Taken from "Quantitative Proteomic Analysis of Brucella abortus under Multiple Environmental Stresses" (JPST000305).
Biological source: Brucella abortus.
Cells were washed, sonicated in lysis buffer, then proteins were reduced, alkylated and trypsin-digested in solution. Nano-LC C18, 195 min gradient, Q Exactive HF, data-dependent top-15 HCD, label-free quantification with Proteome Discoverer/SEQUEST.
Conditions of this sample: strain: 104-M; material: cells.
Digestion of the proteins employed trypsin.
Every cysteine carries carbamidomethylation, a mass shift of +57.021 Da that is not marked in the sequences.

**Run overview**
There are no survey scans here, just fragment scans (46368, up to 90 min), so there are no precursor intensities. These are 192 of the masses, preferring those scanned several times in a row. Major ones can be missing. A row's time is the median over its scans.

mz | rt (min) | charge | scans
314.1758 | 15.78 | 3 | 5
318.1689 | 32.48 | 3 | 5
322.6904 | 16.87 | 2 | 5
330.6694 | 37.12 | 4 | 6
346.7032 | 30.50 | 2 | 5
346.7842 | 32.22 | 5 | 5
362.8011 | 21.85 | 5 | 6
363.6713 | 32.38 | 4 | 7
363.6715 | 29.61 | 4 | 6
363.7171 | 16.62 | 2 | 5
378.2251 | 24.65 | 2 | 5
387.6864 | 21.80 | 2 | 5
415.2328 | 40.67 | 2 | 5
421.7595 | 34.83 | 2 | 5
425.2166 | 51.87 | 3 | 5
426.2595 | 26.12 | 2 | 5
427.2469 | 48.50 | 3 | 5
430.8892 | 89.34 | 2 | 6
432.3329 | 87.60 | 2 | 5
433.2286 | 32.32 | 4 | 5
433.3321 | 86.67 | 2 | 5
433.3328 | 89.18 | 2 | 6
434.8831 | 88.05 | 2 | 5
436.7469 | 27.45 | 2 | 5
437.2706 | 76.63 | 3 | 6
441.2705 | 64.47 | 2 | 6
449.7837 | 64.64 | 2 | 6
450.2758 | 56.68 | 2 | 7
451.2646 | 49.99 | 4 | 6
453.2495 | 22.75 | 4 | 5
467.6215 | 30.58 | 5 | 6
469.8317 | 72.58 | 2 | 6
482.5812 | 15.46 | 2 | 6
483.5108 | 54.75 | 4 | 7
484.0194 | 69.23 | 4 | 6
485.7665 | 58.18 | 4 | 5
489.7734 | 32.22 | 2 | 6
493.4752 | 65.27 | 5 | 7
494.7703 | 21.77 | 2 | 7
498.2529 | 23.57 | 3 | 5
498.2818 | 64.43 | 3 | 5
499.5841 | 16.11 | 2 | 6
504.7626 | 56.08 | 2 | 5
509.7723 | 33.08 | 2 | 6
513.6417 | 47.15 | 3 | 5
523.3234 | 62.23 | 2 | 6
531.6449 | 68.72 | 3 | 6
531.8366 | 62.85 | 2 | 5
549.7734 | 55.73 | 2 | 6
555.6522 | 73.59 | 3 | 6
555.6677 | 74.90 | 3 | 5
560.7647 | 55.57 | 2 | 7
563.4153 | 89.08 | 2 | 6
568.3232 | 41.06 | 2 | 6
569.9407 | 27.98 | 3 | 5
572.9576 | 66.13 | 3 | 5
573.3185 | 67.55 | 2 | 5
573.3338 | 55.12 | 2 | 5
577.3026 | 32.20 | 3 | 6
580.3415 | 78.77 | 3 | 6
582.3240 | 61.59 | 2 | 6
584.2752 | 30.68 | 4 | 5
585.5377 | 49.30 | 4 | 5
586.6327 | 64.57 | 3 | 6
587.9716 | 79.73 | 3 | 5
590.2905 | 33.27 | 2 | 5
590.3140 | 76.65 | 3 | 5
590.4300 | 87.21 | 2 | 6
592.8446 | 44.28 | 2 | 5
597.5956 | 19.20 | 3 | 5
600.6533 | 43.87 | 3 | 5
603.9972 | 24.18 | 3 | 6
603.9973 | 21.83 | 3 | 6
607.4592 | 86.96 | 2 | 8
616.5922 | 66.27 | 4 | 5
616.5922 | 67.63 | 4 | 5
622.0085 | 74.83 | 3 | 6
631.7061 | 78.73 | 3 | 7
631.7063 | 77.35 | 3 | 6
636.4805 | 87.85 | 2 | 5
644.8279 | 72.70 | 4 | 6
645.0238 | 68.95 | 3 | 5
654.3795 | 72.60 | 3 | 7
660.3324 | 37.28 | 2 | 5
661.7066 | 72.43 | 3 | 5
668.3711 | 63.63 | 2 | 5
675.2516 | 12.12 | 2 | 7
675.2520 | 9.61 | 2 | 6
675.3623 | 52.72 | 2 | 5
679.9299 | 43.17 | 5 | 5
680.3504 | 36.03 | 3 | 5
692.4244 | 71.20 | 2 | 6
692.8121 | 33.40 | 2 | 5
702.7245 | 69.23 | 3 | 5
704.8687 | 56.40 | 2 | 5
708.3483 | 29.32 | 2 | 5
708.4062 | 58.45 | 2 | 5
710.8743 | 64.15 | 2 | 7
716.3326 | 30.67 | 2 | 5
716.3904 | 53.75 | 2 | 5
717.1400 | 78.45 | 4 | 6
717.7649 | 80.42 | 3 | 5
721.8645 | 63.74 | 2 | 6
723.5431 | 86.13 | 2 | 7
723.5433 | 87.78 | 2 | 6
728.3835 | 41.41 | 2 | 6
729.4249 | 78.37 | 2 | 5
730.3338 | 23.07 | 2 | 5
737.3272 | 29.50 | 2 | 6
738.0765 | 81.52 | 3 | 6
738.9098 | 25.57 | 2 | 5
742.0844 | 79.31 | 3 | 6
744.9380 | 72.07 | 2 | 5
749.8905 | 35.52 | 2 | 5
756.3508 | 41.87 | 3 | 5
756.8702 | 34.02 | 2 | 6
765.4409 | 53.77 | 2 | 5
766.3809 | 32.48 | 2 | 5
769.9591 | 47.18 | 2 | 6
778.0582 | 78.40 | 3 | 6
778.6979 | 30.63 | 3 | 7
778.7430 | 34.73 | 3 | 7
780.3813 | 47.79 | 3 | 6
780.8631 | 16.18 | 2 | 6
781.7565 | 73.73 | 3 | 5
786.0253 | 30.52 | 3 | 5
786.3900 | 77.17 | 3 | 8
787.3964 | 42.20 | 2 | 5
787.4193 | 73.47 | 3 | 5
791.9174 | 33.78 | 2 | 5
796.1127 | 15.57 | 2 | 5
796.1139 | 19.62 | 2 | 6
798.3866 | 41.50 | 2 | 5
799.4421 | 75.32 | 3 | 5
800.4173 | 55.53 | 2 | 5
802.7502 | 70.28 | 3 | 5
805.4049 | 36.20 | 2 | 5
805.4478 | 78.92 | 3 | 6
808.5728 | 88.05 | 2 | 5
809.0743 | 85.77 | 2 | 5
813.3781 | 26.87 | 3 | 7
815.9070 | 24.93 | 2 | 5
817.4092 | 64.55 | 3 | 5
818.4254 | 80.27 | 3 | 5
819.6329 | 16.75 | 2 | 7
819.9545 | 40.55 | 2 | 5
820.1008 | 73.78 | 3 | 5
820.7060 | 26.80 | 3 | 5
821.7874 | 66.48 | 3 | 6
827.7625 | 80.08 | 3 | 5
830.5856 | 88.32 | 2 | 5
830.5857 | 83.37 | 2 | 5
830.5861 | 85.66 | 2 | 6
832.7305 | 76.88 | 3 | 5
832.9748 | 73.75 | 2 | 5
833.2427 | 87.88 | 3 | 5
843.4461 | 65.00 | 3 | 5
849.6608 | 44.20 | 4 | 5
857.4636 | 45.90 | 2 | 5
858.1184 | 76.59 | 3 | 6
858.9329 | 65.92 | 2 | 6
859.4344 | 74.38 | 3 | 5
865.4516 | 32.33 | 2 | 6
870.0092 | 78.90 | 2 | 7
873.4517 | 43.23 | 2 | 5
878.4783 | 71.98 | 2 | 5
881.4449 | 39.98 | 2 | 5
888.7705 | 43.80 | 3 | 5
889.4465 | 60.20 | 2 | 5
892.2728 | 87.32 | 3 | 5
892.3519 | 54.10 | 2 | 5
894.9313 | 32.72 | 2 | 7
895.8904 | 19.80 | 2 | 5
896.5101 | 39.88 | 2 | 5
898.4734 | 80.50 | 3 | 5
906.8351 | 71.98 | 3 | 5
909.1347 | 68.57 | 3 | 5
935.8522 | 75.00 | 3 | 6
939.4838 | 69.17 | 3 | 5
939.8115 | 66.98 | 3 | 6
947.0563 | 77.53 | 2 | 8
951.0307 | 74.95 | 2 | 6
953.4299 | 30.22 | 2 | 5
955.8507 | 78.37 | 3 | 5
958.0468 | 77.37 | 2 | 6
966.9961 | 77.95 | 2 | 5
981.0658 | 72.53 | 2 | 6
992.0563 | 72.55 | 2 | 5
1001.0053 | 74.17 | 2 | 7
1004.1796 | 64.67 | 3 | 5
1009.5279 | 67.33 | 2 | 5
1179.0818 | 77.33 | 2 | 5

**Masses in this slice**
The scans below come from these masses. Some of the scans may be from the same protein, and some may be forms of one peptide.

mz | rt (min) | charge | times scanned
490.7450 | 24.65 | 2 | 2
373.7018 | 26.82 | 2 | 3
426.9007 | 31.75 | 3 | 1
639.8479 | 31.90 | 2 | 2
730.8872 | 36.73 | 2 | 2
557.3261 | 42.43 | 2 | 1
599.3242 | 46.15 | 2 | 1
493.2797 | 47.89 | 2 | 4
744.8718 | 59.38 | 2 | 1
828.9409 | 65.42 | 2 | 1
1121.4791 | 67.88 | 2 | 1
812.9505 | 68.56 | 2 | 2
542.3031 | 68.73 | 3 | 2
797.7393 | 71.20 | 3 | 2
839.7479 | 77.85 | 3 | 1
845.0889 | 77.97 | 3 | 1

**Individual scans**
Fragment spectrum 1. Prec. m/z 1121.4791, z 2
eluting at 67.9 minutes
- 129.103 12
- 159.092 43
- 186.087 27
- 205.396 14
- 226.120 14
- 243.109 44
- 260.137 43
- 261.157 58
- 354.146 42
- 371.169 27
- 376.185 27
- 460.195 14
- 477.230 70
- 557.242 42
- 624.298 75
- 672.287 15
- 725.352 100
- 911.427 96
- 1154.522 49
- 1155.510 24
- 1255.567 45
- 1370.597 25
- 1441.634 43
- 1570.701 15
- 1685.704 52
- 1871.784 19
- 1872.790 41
Marked peaks:
261.157  y2+
376.185  y3+
477.230  y4+
624.298  y5+
725.352  y6+
911.427  y7+
1154.522  y9+
1255.567  y10+
1370.597  y11+
1441.634  y12+
1570.701  y13+
1685.704  y14+
1871.784  y15+
186.087  b3+
243.109  b4+
371.169  b5+
557.242  b6+
129.103  y1-H2O+
460.195  y4-NH3+
354.146  b5-NH3+
159.092  immonium W
1872.790  y15+ isotope
Putative peptide: AGGGQWDEADTGWWTFTDNK (near certain)
Source protein: Uncharacterized protein (BruAb2_0188, Q579Q2)

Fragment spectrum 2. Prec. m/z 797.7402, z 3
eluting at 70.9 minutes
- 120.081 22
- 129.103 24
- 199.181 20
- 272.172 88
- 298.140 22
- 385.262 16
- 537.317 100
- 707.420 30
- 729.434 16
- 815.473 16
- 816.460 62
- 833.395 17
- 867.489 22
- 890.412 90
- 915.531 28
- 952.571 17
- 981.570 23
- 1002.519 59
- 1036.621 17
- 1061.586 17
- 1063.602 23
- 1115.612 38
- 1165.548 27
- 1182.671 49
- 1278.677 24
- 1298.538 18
Marked peaks:
833.395  y7+
890.412  y8+
1298.538  y11+
867.489  b7+
129.103  y1-H2O+
120.081  immonium F
Putative peptide: WVRPLQSILCTFGPETEETK (toss-up)
Source protein: Glycine--tRNA ligase beta subunit (glyS, Q57EW1), if the peptide is right

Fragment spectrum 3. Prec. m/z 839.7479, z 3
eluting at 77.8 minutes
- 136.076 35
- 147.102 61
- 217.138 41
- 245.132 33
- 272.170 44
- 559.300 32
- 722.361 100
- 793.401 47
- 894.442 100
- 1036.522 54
Marked peaks:
272.170  y2+
559.300  y4+
722.361  y5+
793.401  y6+
894.442  y7+
1036.522  y9+
245.132  b2+
217.138  a2+
136.076  immonium Y
Putative peptide: MITDGLVDAGLTYEAATAYWTPR picked at isotope +2 (very likely)
Source protein: Glycine--tRNA ligase beta subunit (glyS, Q57EW1)

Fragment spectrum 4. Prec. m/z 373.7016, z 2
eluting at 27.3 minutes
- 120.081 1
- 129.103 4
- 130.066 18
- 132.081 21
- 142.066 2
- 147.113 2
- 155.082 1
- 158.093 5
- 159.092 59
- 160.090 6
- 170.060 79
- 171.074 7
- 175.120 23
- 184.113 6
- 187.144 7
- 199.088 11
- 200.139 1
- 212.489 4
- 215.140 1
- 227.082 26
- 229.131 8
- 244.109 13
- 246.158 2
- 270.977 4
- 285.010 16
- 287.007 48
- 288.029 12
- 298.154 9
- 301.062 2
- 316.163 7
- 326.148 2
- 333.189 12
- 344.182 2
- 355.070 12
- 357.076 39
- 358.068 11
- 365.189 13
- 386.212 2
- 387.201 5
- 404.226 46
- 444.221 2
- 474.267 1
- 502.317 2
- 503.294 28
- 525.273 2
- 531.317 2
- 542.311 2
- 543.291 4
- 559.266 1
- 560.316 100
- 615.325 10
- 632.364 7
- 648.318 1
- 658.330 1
Marked peaks:
175.120  y1+
246.158  y2+
333.189  y3+
404.226  y4+
503.294  y5+
560.316  y6+
244.109  b2+
158.093  y1-NH3+
229.131  y2-NH3+
316.163  y3-NH3+
386.212  y4-H2O+
387.201  y4-NH3+
542.311  y6-H2O+
543.291  y6-NH3+
365.189  prec-NH3++
159.092  immonium W
Putative peptide: WGVASAR (near certain)
Source protein: Glycine--tRNA ligase beta subunit (glyS, Q57EW1)

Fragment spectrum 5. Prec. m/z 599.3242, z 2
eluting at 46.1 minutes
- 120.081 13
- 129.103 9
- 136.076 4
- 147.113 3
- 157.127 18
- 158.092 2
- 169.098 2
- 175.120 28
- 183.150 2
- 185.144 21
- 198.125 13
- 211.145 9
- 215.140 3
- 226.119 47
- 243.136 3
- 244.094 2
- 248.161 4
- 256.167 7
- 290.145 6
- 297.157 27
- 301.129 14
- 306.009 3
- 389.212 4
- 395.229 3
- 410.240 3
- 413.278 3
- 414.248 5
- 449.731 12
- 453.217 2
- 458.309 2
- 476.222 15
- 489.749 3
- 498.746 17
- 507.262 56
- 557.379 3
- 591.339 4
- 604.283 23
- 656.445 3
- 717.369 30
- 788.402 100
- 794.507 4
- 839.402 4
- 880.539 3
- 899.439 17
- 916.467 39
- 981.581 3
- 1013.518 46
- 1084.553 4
Marked peaks:
175.120  y1+
290.145  y2+
476.222  y3+
604.283  y4+
717.369  y5+
788.402  y6+
916.467  y7+
1013.518  y8+
507.262  y8++
1084.553  y9+
410.240  b4+
158.092  y1-NH3+
899.439  y7-NH3+
449.731  y7-H2O++
498.746  y8-NH3++
169.098  internal AP
198.125  internal PQ-CO
226.119  internal PQ
297.157  internal APQ
Putative peptide: IAPQALQWDR (near certain)
Source protein: Acyl-CoA dehydrogenase (BruAb1_1314, Q57CI5)

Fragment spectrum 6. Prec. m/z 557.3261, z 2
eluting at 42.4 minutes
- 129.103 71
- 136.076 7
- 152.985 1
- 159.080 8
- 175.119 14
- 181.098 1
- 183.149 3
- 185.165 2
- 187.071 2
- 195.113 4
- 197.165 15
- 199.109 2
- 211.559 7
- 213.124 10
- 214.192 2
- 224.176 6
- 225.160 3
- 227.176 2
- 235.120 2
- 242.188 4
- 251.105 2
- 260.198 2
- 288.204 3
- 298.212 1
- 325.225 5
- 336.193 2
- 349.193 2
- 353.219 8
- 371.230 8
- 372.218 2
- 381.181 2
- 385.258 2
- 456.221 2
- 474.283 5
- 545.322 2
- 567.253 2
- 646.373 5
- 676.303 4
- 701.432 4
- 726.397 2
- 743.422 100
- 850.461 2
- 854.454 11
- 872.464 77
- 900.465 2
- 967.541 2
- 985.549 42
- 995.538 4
Marked peaks:
175.119  y1+
288.204  y2+
474.283  y3+
545.322  y4+
646.373  y5+
743.422  y6+
372.218  y6++
872.464  y7+
985.549  y8+
242.188  b2+
371.230  b3+
726.397  y6-NH3+
854.454  y7-H2O+
967.541  y8-H2O+
224.176  b2-H2O+
225.160  b2-NH3+
353.219  b3-H2O+
214.192  a2+
181.098  internal PT-H2O
199.109  internal PT
Putative peptide: KIEPTAWIR (near certain)
Source protein: Uncharacterized protein (BruAb2_0188, Q579Q2)

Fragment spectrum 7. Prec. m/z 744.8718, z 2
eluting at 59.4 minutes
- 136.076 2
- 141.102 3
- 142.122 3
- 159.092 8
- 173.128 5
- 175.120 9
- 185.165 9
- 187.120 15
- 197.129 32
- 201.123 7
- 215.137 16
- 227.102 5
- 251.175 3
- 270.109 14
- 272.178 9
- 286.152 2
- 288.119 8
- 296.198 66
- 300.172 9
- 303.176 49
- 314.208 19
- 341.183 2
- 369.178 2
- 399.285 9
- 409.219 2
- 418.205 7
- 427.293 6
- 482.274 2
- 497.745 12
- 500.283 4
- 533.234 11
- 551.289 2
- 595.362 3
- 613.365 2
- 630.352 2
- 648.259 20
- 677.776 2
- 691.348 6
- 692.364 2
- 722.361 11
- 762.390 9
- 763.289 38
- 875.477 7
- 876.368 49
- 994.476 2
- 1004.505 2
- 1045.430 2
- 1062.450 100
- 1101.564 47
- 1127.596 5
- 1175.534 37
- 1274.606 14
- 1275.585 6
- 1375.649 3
Marked peaks:
175.120  y1+
303.176  y2+
418.205  y3+
533.234  y4+
648.259  y5+
763.289  y6+
876.368  y7+
1062.450  y8+
1175.534  y9+
1274.606  y10+
1375.649  y11+
215.137  b2+
314.208  b3+
427.293  b4+
613.365  b5+
286.152  y2-NH3+
1045.430  y8-NH3+
197.129  b2-H2O+
296.198  b3-H2O+
595.362  b5-H2O+
173.128  internal TV-CO
201.123  internal TV
272.178  internal IW-CO
300.172  internal IW
159.092  immonium W
Putative peptide: ITVIWIDDDDQR (near certain)
Source protein: Uncharacterized protein (BruAb2_0188, Q579Q2)

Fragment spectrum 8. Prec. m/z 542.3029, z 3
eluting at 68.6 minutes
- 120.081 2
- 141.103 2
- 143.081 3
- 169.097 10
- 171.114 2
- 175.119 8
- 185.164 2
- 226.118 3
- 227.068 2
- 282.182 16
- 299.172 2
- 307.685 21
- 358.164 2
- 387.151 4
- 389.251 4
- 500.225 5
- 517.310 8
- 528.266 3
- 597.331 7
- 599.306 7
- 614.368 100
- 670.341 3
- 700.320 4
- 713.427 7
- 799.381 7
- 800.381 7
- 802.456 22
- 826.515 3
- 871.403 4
Marked peaks:
175.119  y1+
389.251  y3+
517.310  y4+
614.368  y5+
307.685  y5++
713.427  y6+
826.515  y7+
143.081  b2+
387.151  b4+
599.306  b6+
670.341  b7+
799.381  b8+
597.331  y5-NH3+
299.172  y5-NH3++
171.114  internal VA
226.118  internal PQ
358.164  internal EDI
800.381  b8+ isotope
Putative peptide: AAEDIVAELVPQTIR (near certain)
Source protein: Glycine--tRNA ligase beta subunit (glyS, Q57EW1)

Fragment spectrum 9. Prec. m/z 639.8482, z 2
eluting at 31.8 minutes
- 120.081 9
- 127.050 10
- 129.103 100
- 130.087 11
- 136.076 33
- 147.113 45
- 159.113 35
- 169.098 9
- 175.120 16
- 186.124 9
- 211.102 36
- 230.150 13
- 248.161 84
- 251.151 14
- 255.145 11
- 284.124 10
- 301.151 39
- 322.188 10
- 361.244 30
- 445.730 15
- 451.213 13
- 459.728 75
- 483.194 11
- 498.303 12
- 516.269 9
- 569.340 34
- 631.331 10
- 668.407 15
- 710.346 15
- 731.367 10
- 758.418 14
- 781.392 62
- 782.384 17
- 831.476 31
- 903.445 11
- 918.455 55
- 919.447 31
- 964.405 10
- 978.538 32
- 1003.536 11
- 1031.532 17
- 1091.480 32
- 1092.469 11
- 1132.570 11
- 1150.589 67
Marked peaks:
147.113  y1+
248.161  y2+
361.244  y3+
498.303  y4+
569.340  y5+
668.407  y6+
831.476  y7+
978.538  y8+
1150.589  y10+
186.124  b2+
301.151  b3+
710.346  b6+
781.392  b7+
918.455  b8+
459.728  b8++
1031.532  b9+
516.269  b9++
1132.570  b10+
129.103  y1-H2O+
130.087  y1-NH3+
230.150  y2-H2O+
169.098  b2-NH3+
284.124  b3-NH3+
451.213  b8-NH3++
1003.536  a9+
631.331  prec-NH3++
251.151  internal HL
322.188  internal AHL
120.081  immonium F
136.076  immonium Y
Putative peptide: KGDFYVAHLTK (near certain)
Source protein: Glycine--tRNA ligase beta subunit (glyS, Q57EW1)

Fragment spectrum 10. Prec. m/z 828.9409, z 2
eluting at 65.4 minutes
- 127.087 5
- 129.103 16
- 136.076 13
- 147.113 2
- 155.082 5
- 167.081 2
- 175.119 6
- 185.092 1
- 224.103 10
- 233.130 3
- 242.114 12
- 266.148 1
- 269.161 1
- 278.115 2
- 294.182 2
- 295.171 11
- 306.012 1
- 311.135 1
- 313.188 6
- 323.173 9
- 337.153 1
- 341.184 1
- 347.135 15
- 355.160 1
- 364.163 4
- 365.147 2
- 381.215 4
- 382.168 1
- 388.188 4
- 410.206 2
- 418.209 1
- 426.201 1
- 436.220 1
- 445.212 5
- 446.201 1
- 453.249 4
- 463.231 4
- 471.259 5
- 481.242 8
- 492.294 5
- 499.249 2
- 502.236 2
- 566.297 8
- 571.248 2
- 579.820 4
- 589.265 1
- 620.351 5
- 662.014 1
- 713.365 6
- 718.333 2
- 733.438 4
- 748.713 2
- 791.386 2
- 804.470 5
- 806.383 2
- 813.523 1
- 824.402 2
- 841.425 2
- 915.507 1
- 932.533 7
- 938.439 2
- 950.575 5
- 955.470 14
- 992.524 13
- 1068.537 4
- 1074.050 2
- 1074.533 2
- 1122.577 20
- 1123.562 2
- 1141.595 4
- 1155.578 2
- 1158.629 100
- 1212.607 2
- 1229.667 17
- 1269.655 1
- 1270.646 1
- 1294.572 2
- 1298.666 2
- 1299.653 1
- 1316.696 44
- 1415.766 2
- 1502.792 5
Marked peaks:
175.119  y1+
492.294  y4+
620.351  y5+
733.438  y6+
804.470  y7+
932.533  y8+
1158.629  y10+
579.820  y10++
1229.667  y11+
1316.696  y12+
1415.766  y13+
1502.792  y14+
155.082  b2+
242.114  b3+
341.184  b4+
499.249  b6+
915.507  y8-NH3+
1141.595  y10-NH3+
224.103  b3-H2O+
323.173  b4-H2O+
410.206  b5-H2O+
481.242  b6-H2O+
127.087  a2+
313.188  a4+
471.259  a6+
167.081  internal PS-H2O
185.092  internal PS
337.153  internal PEQ-H2O
355.160  internal PEQ
426.201  internal APEQ
Putative peptide: GPSVSAPEQAIQGFLR (near certain)
Source protein: Glycine--tRNA ligase beta subunit (glyS, Q57EW1)

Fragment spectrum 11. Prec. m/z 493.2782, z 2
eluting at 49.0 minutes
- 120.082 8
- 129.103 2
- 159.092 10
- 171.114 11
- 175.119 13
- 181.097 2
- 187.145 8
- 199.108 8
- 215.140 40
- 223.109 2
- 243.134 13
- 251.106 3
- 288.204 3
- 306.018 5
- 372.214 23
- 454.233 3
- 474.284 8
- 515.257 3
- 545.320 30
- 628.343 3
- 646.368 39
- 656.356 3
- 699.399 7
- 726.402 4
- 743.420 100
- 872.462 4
Relative to scan 6, this peptide measures about 128.10 Da lighter. Shared peaks include scan 6's y1+, y2+, y3+, y4+, y5+, y6+, y6++ and y7+. Shifted by that mass: that scan's b3+ to 243.134 (b2+ here).
Marked peaks:
175.119  y1+
288.204  y2+
474.284  y3+
545.320  y4+
646.368  y5+
743.420  y6+
372.214  y6++
872.462  y7+
243.134  b2+
726.402  y6-NH3+
215.140  a2+
171.114  internal PT-CO
181.097  internal PT-H2O
199.108  internal PT
159.092  immonium W
Putative peptide: IEPTAWIR (near certain)
Source protein: Uncharacterized protein (BruAb2_0188, Q579Q2)

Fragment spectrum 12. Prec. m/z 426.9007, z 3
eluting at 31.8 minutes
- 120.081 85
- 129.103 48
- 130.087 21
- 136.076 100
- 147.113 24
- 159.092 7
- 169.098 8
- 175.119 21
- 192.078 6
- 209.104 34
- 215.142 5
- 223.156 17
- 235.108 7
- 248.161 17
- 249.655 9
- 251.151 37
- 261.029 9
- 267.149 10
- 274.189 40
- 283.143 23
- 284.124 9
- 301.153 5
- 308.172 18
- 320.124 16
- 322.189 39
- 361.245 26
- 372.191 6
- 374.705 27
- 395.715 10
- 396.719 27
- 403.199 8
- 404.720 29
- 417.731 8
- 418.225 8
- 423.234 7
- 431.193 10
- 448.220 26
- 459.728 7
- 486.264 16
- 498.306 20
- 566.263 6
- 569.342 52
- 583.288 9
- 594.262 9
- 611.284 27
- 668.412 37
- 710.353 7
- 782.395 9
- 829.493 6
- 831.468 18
Same neutral mass as scan 9, in a different charge state and at about the same time. Shared peaks include scan 9's b8++, y1+, y2+, y3+, y4+, y5+, y6+ and y7+.
Marked peaks:
147.113  y1+
248.161  y2+
361.245  y3+
498.306  y4+
249.655  y4++
569.342  y5+
668.412  y6+
831.468  y7+
301.153  b3+
448.220  b4+
611.284  b5+
710.353  b6+
459.728  b8++
129.103  y1-H2O+
130.087  y1-NH3+
169.098  b2-NH3+
283.143  b3-H2O+
284.124  b3-NH3+
431.193  b4-NH3+
594.262  b5-NH3+
583.288  a5+
209.104  internal AH
215.142  internal LT
223.156  internal HL-CO
251.151  internal HL
308.172  internal VAH
320.124  internal GDF
322.189  internal AHL
423.234  internal AHLT
120.081  immonium F
136.076  immonium Y
Putative peptide: KGDFYVAHLTK (near certain)
Source protein: Glycine--tRNA ligase beta subunit (glyS, Q57EW1)

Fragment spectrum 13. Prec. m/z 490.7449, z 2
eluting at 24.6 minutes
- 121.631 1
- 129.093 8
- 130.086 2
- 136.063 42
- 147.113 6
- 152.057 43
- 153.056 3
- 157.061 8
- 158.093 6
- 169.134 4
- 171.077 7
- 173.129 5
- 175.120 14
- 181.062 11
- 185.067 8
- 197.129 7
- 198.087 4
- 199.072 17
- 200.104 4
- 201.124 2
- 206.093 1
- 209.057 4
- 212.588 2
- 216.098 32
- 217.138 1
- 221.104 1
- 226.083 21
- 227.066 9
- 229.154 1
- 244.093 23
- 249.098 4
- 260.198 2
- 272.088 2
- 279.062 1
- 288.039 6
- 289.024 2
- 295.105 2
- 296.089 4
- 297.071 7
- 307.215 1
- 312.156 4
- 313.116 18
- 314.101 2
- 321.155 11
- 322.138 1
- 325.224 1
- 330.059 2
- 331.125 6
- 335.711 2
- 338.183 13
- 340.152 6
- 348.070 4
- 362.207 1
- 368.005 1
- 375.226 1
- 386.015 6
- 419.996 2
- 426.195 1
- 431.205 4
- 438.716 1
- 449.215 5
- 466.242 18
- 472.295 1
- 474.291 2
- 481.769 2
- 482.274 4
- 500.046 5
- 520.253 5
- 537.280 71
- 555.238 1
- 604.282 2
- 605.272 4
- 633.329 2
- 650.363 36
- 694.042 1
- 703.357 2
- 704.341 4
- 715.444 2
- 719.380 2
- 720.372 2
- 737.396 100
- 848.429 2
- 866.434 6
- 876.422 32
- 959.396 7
Marked peaks:
175.120  y1+
338.183  y2+
466.242  y3+
537.280  y4+
650.363  y5+
737.396  y6+
866.434  y7+
244.093  b2+
331.125  b3+
158.093  y1-NH3+
321.155  y2-NH3+
449.215  y3-NH3+
520.253  y4-NH3+
719.380  y6-H2O+
720.372  y6-NH3+
848.429  y7-H2O+
226.083  b2-H2O+
227.066  b2-NH3+
313.116  b3-H2O+
314.101  b3-NH3+
426.195  b4-H2O+
216.098  a2+
173.129  internal SI-CO
200.104  internal AQ
201.124  internal SI
Putative peptide: NESIAQYR (near certain)
Source protein: Uncharacterized protein (BruAb2_0188, Q579Q2)

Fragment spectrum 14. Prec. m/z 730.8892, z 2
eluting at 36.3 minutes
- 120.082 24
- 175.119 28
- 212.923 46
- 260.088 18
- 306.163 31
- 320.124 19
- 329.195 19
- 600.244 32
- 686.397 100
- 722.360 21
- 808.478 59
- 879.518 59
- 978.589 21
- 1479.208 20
Marked peaks:
175.119  y1+
329.195  y3+
808.478  y7+
879.518  y8+
978.589  y9+
320.124  b3+
120.082  immonium F
Putative peptide: GDFYVAHLTKPGR (near certain)
Source protein: Glycine--tRNA ligase beta subunit (glyS, Q57EW1)

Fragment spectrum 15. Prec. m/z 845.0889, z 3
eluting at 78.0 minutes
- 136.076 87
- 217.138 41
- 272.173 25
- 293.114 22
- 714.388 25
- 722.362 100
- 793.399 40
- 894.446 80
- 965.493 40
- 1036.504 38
Marked peaks:
272.173  y2+
722.362  y5+
793.399  y6+
894.446  y7+
965.493  y8+
1036.504  y9+
293.114  internal YE
136.076  immonium Y
Putative peptide: M(ox)ITDGLVDAGLTYEAATAYWTPR picked at isotope +2 (very likely)
Source protein: Glycine--tRNA ligase beta subunit (glyS, Q57EW1)

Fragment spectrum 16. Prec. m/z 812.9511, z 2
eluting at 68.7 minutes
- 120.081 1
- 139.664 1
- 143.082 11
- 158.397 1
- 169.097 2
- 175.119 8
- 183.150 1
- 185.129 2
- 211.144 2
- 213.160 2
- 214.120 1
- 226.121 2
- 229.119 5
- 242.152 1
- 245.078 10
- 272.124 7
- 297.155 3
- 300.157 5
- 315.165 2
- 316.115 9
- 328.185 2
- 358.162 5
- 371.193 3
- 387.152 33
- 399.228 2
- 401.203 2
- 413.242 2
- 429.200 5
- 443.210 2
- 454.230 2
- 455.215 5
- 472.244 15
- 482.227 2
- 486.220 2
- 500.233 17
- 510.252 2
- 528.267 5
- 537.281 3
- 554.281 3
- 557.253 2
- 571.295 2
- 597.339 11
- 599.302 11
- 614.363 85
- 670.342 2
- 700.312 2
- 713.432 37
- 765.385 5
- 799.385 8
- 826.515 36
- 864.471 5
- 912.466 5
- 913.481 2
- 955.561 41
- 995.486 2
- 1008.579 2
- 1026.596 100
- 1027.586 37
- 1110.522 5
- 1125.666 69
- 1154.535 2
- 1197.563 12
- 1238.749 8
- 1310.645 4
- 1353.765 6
Same neutral mass as scan 8, in a different charge state and at about the same time. Recurring here: scan 8's b4+, b6+, b7+, b8+, y1+, y5+, y6+ and y7+.
Marked peaks:
175.119  y1+
614.363  y5+
713.432  y6+
826.515  y7+
955.561  y8+
1026.596  y9+
1125.666  y10+
1238.749  y11+
1353.765  y12+
143.082  b2+
272.124  b3+
387.152  b4+
500.233  b5+
599.302  b6+
670.342  b7+
799.385  b8+
912.466  b9+
597.339  y5-NH3+
1008.579  y9-H2O+
482.227  b5-H2O+
472.244  a5+
213.160  internal IV
226.121  internal PQ
229.119  internal DI
245.078  internal ED
300.157  internal VAE
316.115  internal AED
328.185  internal DIV
358.162  internal EDI
413.242  internal IVAE
429.200  internal AEDI
Putative peptide: AAEDIVAELVPQTIR (near certain)
Source protein: Glycine--tRNA ligase beta subunit (glyS, Q57EW1)

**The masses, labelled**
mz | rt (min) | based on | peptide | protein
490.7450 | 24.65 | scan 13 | NESIAQYR | Uncharacterized protein (Q579Q2)
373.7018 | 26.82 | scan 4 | WGVASAR | glyS
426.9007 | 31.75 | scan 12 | KGDFYVAHLTK | glyS
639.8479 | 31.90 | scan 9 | KGDFYVAHLTK | glyS
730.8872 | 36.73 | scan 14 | GDFYVAHLTKPGR | glyS
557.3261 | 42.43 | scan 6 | KIEPTAWIR | Uncharacterized protein (Q579Q2)
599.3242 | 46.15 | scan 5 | IAPQALQWDR | Acyl-CoA dehydrogenase (Q57CI5)
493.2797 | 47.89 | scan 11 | IEPTAWIR | Uncharacterized protein (Q579Q2)
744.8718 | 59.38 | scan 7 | ITVIWIDDDDQR | Uncharacterized protein (Q579Q2)
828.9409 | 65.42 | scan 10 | GPSVSAPEQAIQGFLR | glyS
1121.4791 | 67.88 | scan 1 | AGGGQWDEADTGWWTFTDNK | Uncharacterized protein (Q579Q2)
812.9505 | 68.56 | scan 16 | AAEDIVAELVPQTIR | glyS
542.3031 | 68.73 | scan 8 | AAEDIVAELVPQTIR | glyS
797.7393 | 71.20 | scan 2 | WVRPLQSILCTFGPETEETK (uncertain) | glyS, if the peptide is right
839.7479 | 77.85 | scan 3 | MITDGLVDAGLTYEAATAYWTPR picked at isotope +2 | glyS
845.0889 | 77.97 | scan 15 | M(ox)ITDGLVDAGLTYEAATAYWTPR picked at isotope +2 | glyS

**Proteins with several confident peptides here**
- Scans 1, 6, 7, 11 and 13: 5 peptides of Uncharacterized protein (BruAb2_0188, Q579Q2). These scans cover residues 17-36, 43-62 and 66-74 of its 84 residues.
- Scans 3, 4, 8, 9, 10, 12, 14, 15 and 16: 6 peptides of Glycine--tRNA ligase beta subunit (glyS, Q57EW1). These scans cover residues 28-50, 72-87, 105-133 and 143-149 of its 777 residues. Scan 2 may belong here too.